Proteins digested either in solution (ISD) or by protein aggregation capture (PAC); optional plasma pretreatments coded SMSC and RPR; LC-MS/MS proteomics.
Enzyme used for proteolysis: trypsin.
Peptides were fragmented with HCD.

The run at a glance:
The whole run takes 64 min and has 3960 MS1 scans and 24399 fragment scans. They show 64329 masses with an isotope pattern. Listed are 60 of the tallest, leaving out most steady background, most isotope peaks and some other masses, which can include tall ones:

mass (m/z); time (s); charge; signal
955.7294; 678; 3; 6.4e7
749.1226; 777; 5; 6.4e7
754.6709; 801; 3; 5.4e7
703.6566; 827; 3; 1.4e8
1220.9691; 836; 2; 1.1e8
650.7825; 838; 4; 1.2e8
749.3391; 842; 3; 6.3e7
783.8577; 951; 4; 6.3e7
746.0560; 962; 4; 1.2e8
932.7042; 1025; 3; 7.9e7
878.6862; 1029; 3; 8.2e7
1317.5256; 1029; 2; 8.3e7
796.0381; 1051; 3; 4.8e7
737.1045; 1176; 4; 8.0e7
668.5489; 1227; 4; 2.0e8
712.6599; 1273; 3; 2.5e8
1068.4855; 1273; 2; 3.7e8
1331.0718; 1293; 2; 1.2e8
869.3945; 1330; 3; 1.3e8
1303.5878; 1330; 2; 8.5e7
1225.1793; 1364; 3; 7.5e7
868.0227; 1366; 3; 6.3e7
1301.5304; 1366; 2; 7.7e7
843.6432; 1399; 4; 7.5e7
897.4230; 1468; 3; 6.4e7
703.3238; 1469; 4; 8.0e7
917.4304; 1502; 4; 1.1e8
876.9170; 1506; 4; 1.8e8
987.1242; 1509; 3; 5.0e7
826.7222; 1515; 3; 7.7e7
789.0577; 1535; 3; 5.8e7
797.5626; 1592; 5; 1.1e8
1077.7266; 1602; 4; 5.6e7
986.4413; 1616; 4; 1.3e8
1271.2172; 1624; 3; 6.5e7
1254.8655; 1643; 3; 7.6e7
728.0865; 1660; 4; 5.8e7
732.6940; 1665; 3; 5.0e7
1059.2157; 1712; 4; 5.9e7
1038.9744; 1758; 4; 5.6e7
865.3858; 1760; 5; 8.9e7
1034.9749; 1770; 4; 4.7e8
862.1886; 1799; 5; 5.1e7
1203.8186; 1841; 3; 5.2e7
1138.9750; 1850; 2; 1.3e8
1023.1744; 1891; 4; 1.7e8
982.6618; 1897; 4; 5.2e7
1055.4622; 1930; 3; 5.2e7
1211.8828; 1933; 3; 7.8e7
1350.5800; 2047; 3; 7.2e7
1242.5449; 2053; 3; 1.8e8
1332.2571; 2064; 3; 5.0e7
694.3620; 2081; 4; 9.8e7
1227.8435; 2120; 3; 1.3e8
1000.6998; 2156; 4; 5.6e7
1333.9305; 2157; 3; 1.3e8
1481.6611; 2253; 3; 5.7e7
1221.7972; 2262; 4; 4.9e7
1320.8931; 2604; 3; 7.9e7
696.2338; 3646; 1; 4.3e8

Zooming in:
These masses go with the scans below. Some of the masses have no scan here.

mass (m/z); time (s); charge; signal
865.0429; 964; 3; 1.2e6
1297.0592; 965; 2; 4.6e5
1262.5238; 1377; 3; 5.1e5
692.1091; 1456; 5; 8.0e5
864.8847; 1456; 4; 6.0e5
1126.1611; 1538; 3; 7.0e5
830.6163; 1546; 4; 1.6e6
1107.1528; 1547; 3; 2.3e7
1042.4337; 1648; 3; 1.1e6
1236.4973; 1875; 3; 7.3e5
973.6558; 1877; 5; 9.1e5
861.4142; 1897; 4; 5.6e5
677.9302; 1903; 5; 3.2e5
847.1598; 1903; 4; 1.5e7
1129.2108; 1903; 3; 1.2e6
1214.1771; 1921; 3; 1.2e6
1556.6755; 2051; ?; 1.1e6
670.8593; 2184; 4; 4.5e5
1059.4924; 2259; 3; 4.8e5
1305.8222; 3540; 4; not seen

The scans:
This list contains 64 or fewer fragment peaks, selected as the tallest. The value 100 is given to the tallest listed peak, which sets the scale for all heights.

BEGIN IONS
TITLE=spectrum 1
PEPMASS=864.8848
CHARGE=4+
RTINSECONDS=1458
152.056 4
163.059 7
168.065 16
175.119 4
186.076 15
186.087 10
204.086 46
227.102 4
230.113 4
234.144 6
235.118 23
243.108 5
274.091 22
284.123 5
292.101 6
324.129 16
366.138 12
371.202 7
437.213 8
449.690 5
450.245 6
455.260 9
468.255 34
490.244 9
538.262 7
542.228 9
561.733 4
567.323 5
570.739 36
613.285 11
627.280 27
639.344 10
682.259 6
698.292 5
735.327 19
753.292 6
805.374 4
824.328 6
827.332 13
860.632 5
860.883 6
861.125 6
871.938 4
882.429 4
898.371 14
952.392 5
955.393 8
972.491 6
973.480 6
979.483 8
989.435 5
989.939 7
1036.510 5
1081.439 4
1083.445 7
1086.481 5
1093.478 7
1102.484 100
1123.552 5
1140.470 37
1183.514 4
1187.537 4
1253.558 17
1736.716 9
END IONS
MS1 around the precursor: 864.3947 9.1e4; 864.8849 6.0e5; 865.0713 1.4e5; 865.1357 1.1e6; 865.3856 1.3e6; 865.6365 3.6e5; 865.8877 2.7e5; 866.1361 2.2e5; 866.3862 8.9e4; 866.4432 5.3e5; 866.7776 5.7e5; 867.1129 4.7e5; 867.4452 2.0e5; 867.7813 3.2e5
Assignment: DAHLTC[Carbamidomethyl]EAGQGIPEGTC[Carbamidomethyl]HAAQESGPGEEVPHSK, probability 99%
Identified fragments:
y2: 234.144
y3: 371.202
y4: 468.255
y5: 567.323
y8: 882.429
y9: 979.483
y9²⁺: 490.244
y10: 1036.510
y19²⁺: 989.435
y21²⁺: 1102.484
y21³⁺: 735.327
y23²⁺: 1187.537
b3: 324.129
b4: 437.213
b5: 538.262
b6: 698.292
b7: 827.332
b8: 898.371
b8²⁺: 449.690
b9: 955.393
b10: 1083.445
b10²⁺: 542.228
b11: 1140.470
b11²⁺: 570.739
b12: 1253.558
b12²⁺: 627.280
y4-H2O: 450.245
y21-H2O²⁺: 1093.478
b11-H2O²⁺: 561.733
parent-NH3⁴⁺: 860.632
GQ internal: 186.087
PE internal: 227.102
PH internal: 235.118
GQG internal: 243.108
PEG internal: 284.123
PEGTC[Carbamidomethyl]H internal: 682.259
parent-NH3⁴⁺ 13C: 860.883
y19²⁺ 13C: 989.939

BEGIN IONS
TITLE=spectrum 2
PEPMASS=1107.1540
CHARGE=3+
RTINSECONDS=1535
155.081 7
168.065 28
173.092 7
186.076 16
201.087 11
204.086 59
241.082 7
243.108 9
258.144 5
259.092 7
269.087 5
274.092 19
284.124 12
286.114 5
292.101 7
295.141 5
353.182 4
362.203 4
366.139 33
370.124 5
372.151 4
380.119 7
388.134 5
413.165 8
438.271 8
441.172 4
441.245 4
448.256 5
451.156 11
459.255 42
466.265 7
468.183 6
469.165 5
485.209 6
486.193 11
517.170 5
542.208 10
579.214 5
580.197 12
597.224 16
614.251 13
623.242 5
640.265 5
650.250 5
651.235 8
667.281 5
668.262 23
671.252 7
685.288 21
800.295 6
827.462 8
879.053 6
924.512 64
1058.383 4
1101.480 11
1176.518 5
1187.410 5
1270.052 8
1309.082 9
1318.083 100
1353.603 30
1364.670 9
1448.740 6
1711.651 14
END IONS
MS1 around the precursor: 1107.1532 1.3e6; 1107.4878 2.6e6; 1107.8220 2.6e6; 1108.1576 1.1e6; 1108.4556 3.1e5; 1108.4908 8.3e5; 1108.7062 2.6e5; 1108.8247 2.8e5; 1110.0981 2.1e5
Assignment: AEGNNQAPGEEEEEEEEATNTHPPASLPSQK, probability 90%
Identified fragments:
y3: 362.203
y4: 459.255
y8: 827.462
y9: 924.512
y14: 1448.740
y21²⁺: 1176.518
y24²⁺: 1318.083
y25²⁺: 1353.603
b2: 201.087
b4: 372.151
b5: 486.193
b6: 614.251
b7: 685.288
y2-NH3: 258.144
y4-H2O: 441.245
y24-H2O²⁺: 1309.082
b5-H2O: 468.183
b5-NH3: 469.165
b6-NH3: 597.224
b7-H2O: 667.281
b7-NH3: 668.262
a2: 173.092
parent-NH3³⁺: 1101.480
PG internal: 155.081
EE-H2O internal: 241.082
NQ internal: 243.108
EE internal: 259.092
PGE internal: 284.124
GNN internal: 286.114
PPAS internal: 353.182
EEE-H2O internal: 370.124
EEE internal: 388.134
PGEE internal: 413.165
PPASL internal: 466.265
PGEEE internal: 542.208
PGEEEE internal: 671.252

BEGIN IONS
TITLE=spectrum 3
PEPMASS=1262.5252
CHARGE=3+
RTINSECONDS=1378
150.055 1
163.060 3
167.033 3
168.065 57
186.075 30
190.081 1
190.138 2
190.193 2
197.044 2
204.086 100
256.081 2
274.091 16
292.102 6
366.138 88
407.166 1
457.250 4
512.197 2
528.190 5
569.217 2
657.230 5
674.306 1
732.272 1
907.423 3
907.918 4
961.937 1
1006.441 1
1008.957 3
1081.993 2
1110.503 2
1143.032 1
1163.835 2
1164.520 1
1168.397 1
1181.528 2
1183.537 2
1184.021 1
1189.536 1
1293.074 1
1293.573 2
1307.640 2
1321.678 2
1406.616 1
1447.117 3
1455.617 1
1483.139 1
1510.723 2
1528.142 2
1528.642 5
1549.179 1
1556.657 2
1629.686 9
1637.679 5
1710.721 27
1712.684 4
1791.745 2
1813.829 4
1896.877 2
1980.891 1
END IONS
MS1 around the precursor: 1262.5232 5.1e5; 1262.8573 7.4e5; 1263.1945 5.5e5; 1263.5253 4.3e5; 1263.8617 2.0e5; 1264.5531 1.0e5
Assignment: GPPGVNGTQGFQGC[Carbamidomethyl]PGQR plus an N-glycan near 1972 Da; its composition is open, probability 90%
Identified fragments:
y4: 457.250
y6: 674.306
y9: 1006.441
y13: 1406.616
HexNAc-2H2O: 168.065
HexNAc-H2O: 186.075
HexNAc: 204.086
HexHexNAc: 366.138
HexHexNAcFuc: 512.197
Hex2HexNAc: 528.190
Y0²⁺: 907.423
Y1²⁺: 1008.957
Y1+Fuc²⁺: 1081.993
Y2²⁺: 1110.503
Y2+Fuc²⁺: 1183.537
Y0: 1813.829
Y0²⁺ 13C: 907.918

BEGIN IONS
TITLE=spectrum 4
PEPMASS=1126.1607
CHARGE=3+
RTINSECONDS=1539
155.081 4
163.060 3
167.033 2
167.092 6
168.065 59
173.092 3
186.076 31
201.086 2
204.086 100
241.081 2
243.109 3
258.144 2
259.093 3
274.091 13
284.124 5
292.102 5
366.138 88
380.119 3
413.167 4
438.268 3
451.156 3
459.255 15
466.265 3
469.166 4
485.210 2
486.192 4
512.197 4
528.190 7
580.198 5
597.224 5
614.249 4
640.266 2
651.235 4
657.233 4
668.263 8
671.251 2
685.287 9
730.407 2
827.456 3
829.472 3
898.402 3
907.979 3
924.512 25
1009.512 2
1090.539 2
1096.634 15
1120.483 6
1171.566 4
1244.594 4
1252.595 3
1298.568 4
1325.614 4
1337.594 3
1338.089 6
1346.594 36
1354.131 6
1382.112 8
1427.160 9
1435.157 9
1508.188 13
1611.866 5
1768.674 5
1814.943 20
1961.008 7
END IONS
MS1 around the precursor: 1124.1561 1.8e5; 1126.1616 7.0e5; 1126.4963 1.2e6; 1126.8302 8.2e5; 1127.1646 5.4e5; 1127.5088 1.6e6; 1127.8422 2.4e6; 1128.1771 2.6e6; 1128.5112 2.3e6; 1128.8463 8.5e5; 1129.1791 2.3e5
Assignment: not identified

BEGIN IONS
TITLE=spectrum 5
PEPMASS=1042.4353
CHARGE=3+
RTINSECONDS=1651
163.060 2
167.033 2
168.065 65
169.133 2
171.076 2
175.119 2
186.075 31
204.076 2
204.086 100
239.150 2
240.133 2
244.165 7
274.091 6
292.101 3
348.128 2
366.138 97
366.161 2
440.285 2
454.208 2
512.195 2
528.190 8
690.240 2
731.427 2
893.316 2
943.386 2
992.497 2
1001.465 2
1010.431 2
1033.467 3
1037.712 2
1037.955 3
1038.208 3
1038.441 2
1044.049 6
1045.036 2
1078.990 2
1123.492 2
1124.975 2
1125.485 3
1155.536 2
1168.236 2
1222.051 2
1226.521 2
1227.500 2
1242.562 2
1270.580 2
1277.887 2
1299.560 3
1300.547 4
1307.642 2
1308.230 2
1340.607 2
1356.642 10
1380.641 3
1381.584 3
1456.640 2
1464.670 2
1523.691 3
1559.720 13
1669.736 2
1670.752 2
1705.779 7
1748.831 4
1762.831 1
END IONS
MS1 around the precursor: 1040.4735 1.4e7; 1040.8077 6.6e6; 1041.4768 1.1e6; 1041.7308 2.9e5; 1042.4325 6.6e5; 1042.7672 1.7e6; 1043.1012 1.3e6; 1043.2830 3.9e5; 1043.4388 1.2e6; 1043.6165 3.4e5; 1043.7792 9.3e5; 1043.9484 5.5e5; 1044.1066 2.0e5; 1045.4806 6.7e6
Assignment: NC[Carbamidomethyl]TSYGVLDISK with an N-glycan of about 1769 Da, composition not settled, probability 90%
Identified fragments:
y7: 731.427
b9: 1010.431
b10: 1123.492
a3: 348.128
HexNAc-2H2O: 168.065
HexNAc-H2O: 186.075
HexNAc: 204.086
HexHexNAc: 366.138
HexHexNAcFuc: 512.195
Hex2HexNAc: 528.190
Y5²⁺: 1124.975
Y0: 1356.642
Y1: 1559.720
Y1+Fuc: 1705.779
Y2: 1762.831
Y5²⁺ 13C: 1125.485

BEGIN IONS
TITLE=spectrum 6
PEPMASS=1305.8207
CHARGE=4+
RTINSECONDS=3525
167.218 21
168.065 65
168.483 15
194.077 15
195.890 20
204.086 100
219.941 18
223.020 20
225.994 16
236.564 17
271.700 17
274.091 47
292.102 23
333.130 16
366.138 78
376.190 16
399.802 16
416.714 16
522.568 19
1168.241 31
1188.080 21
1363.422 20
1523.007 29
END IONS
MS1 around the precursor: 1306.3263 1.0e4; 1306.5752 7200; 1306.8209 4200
Assignment: unknown

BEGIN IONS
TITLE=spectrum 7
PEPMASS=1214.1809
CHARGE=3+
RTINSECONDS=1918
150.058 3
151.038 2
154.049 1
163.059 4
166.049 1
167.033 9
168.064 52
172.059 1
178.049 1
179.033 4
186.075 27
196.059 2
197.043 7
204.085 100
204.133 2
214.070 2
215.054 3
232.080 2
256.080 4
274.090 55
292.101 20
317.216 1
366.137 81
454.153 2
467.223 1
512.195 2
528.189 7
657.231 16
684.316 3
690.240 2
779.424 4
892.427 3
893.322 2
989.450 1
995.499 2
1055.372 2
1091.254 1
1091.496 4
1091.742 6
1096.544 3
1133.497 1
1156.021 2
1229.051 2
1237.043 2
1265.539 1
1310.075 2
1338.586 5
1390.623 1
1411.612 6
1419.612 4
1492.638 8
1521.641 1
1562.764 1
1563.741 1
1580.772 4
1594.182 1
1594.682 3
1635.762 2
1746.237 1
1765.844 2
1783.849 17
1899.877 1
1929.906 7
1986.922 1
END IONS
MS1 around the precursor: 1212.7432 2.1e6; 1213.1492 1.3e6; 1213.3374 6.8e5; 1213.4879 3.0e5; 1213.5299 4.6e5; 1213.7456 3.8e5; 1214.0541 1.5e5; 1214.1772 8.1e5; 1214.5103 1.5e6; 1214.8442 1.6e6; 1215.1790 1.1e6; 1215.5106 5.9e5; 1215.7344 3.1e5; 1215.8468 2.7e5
Assignment: EAGN[Glycan:HexNAc4Hex5Fuc1NeuAc1]ITTDGYEILGK, probability 90%
Identified fragments:
y2: 204.133
y3: 317.216
y7: 779.424
y9: 995.499
y10: 1096.544
b5-H2O: 467.223
HexNAc-2H2O: 168.064
HexNAc-H2O: 186.075
HexNAc: 204.085
NeuAc-H2O: 274.090
NeuAc: 292.101
HexHexNAc: 366.137
HexHexNAcFuc: 512.195
Hex2HexNAc: 528.189
HexHexNAcNeuAc: 657.231
Y1²⁺: 892.427
Y4²⁺: 1156.021
Y5²⁺: 1237.043
Y0: 1580.772
Y1: 1783.849
Y1+Fuc: 1929.906
Y2: 1986.922

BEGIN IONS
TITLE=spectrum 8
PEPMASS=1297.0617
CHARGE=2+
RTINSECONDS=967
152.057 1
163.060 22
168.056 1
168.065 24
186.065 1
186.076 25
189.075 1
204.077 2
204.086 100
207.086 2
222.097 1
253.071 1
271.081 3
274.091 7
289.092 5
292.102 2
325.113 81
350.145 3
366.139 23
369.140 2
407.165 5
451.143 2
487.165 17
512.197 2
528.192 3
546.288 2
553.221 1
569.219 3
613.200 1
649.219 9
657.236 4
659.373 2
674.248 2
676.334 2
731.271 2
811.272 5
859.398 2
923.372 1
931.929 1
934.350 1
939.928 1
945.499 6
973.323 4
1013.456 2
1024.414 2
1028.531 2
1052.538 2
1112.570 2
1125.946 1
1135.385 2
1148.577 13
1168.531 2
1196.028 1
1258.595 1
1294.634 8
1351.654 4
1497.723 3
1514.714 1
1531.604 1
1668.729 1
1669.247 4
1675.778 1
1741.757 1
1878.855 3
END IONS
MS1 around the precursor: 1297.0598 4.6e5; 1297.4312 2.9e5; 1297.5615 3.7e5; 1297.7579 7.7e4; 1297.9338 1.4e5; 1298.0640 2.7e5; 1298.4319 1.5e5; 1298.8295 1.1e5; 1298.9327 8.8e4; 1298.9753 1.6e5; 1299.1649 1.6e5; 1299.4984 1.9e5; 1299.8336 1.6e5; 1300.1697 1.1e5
Assignment: NATLAEQAK, glycosylated (about 1648 Da of glycan, composition uncertain), probability 90%
Identified fragments:
y5: 546.288
y6: 659.373
HexNAc-2H2O: 168.065
HexNAc-H2O: 186.076
HexNAc: 204.086
HexHexNAc: 366.139
HexHexNAcFuc: 512.197
Hex2HexNAc: 528.192
Y2²⁺: 676.334
Y0: 945.499
Y1: 1148.577
Y1+Fuc: 1294.634
Y2: 1351.654
Y2+Fuc: 1497.723
Y4: 1675.778

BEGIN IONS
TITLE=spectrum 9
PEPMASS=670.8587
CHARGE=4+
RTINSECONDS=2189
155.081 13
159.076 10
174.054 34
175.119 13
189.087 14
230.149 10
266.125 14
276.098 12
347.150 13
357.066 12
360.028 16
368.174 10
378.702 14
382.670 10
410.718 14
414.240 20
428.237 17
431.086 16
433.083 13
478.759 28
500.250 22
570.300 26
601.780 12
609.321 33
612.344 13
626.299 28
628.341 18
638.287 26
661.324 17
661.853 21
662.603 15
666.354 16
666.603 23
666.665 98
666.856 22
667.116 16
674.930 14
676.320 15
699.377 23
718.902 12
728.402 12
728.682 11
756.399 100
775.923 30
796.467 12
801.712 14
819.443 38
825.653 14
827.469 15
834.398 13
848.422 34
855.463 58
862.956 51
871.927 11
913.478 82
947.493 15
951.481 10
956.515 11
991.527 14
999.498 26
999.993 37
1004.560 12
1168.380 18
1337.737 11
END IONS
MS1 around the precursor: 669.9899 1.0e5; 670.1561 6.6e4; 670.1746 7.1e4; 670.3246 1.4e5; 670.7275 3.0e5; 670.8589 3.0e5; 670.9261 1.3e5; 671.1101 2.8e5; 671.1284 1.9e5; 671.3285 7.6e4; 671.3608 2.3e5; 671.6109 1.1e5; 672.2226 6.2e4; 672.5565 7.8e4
Assignment: DGRISVAGVTSSNVGYLAHAIHQVTK, probability 90%
Identified fragments:
y5: 612.344
y7: 796.467
y9: 1004.560
y12: 1337.737
y13²⁺: 718.902
y14²⁺: 775.923
y15²⁺: 819.443
y16²⁺: 862.956
y17²⁺: 913.478
y17³⁺: 609.321
y19²⁺: 991.527
b6: 628.341
b7: 699.377
b8: 756.399
b8²⁺: 378.702
b9: 855.463
b9²⁺: 428.237
b10: 956.515
b10²⁺: 478.759
y2-H2O: 230.149
a8: 728.402
a9: 827.469
parent-H2O⁴⁺: 666.354
parent-NH3⁴⁺: 666.603
TS internal: 189.087
HQ internal: 266.125
parent-NH3⁴⁺ 13C: 666.856

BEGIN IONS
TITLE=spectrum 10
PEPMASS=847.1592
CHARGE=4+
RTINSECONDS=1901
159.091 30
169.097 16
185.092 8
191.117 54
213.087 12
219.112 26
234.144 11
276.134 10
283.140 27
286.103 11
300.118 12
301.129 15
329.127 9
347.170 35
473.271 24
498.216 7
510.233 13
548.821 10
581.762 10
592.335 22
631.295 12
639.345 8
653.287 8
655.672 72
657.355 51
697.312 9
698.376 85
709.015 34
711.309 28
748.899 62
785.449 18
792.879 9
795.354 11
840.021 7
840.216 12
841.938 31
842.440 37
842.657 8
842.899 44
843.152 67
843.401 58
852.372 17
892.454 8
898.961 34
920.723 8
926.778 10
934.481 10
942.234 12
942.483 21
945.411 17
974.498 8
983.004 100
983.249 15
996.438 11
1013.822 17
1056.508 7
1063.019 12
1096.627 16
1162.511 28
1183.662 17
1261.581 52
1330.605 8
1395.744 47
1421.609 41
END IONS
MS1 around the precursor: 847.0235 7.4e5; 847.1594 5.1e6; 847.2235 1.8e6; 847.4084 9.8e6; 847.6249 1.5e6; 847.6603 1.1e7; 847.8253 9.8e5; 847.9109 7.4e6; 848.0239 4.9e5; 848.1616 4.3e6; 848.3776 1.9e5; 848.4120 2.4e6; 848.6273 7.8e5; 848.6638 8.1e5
Assignment: AFQYVETHGEVC[Carbamidomethyl]PANWTPDSPTIKPSPAASK, probability 99%
Identified fragments:
y2: 234.144
y5: 473.271
y7: 657.355
y8: 785.449
y11: 1096.627
y11²⁺: 548.821
y12: 1183.662
y12²⁺: 592.335
y14: 1395.744
y14²⁺: 698.376
y15²⁺: 748.899
y16²⁺: 841.938
y17²⁺: 898.961
y18²⁺: 934.481
y19²⁺: 983.004
y19³⁺: 655.672
y20²⁺: 1063.019
y20³⁺: 709.015
y28³⁺: 1013.822
y29³⁺: 1056.508
b2: 219.112
b3: 347.170
b4: 510.233
b10: 1162.511
b10²⁺: 581.762
b11: 1261.581
b11²⁺: 631.295
b12: 1421.609
b12²⁺: 711.309
b14²⁺: 795.354
b15²⁺: 852.372
b16²⁺: 945.411
y7-H2O: 639.345
y19-NH3²⁺: 974.498
a2: 191.117
parent-H2O⁴⁺: 842.657
parent-NH3⁴⁺: 842.899
PA internal: 169.097
SP internal: 185.092
PD internal: 213.087
FQ internal: 276.134
PAN internal: 283.140
PDS internal: 300.118
NW internal: 301.129
C[Carbamidomethyl]PA internal: 329.127
PDSPT internal: 498.216
imm. W: 159.091
y16²⁺ 13C: 842.440
parent-NH3⁴⁺ 13C: 843.152
parent-NH3⁴⁺ 13C2: 843.401

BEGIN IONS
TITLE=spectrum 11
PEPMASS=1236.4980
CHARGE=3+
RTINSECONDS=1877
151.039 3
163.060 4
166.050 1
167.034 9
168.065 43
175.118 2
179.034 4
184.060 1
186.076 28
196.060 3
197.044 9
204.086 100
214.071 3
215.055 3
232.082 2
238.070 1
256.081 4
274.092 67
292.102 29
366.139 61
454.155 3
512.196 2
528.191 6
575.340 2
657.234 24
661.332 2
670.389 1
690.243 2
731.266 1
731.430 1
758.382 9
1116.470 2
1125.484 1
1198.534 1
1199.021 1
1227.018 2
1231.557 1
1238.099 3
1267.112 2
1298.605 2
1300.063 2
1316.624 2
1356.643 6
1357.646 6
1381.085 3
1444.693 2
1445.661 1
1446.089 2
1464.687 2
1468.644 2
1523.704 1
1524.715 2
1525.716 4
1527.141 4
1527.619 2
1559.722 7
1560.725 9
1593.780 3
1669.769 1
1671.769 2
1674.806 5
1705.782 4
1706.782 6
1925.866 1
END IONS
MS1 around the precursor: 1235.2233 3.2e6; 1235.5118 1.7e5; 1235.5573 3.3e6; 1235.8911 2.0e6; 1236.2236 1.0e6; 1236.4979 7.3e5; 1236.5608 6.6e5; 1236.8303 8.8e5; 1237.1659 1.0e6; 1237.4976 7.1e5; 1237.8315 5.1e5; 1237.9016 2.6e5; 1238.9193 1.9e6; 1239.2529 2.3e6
Assignment: unassigned

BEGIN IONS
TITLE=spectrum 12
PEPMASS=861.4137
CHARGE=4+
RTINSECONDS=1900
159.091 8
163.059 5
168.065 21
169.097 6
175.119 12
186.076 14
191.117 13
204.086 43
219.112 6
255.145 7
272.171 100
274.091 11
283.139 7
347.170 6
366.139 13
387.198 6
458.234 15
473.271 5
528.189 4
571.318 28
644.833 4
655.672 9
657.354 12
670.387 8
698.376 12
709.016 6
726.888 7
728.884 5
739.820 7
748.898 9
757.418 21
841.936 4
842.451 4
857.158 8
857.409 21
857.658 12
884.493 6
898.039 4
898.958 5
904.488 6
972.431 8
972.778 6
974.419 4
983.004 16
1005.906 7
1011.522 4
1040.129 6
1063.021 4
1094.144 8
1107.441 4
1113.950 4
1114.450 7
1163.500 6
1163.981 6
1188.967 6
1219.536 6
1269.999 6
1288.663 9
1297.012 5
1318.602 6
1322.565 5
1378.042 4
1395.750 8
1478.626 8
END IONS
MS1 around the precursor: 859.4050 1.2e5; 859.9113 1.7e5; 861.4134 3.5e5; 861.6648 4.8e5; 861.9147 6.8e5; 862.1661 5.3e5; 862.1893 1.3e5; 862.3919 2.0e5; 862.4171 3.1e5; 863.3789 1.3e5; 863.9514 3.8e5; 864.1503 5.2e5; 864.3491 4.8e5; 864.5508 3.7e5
Assignment: AFQYVETH[Carbamidomethyl]GEVC[Carbamidomethyl]PANWTPDSPTIKPSPAASK, probability 20% / AFQYVE[Carbamidomethyl]THGEVC[Carbamidomethyl]PANWTPDSPTIKPSPAASK, probability 10% / AFQYVETHGE[Carbamidomethyl]VC[Carbamidomethyl]PANWTPDSPTIKPSPAASK, probability 10%
The doubt is over which residue is modified.
Identified fragments, assuming the first:
y5: 473.271
y7: 657.354
y14: 1395.750
y14²⁺: 698.376
y15²⁺: 748.898
y16²⁺: 841.936
y17²⁺: 898.958
y19²⁺: 983.004
y19³⁺: 655.672
y20²⁺: 1063.021
y20³⁺: 709.016
b2: 219.112
b3: 347.170
b10: 1219.536
b11: 1318.602
b12: 1478.626
b12²⁺: 739.820
a2: 191.117
parent-NH3⁴⁺: 857.158
PAN internal: 283.139
imm. W: 159.091
parent-NH3⁴⁺ 13C: 857.409
parent-NH3⁴⁺ 13C2: 857.658

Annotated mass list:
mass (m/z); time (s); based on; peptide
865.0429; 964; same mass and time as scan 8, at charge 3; NATLAEQAK plus an N-glycan near 1648 Da; its composition is open
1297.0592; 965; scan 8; NATLAEQAK, glycosylated (about 1648 Da of glycan, composition uncertain)
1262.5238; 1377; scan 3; GPPGVNGTQGFQGC[Carbamidomethyl]PGQR with an N-glycan of about 1972 Da, composition not settled
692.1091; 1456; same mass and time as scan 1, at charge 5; DAHLTC[Carbamidomethyl]EAGQGIPEGTC[Carbamidomethyl]HAAQESGPGEEVPHSK
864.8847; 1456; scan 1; DAHLTC[Carbamidomethyl]EAGQGIPEGTC[Carbamidomethyl]HAAQESGPGEEVPHSK
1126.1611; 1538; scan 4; not assigned
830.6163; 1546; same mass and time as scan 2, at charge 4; AEGNNQAPGEEEEEEEEATNTHPPASLPSQK
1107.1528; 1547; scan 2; AEGNNQAPGEEEEEEEEATNTHPPASLPSQK
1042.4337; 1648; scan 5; NC[Carbamidomethyl]TSYGVLDISK carrying about 1769 Da of N-glycan of unsettled composition
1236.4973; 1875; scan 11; not assigned
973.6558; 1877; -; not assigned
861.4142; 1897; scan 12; AFQYVETH[Carbamidomethyl]GEVC[Carbamidomethyl]PANWTPDSPTIKPSPAASK (only a guess)
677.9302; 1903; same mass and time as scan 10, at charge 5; AFQYVETHGEVC[Carbamidomethyl]PANWTPDSPTIKPSPAASK
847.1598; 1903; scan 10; AFQYVETHGEVC[Carbamidomethyl]PANWTPDSPTIKPSPAASK
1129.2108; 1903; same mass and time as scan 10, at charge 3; AFQYVETHGEVC[Carbamidomethyl]PANWTPDSPTIKPSPAASK
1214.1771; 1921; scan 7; EAGN[Glycan:HexNAc4Hex5Fuc1NeuAc1]ITTDGYEILGK
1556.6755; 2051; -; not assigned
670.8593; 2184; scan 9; DGRISVAGVTSSNVGYLAHAIHQVTK
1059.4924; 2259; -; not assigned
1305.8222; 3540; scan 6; not assigned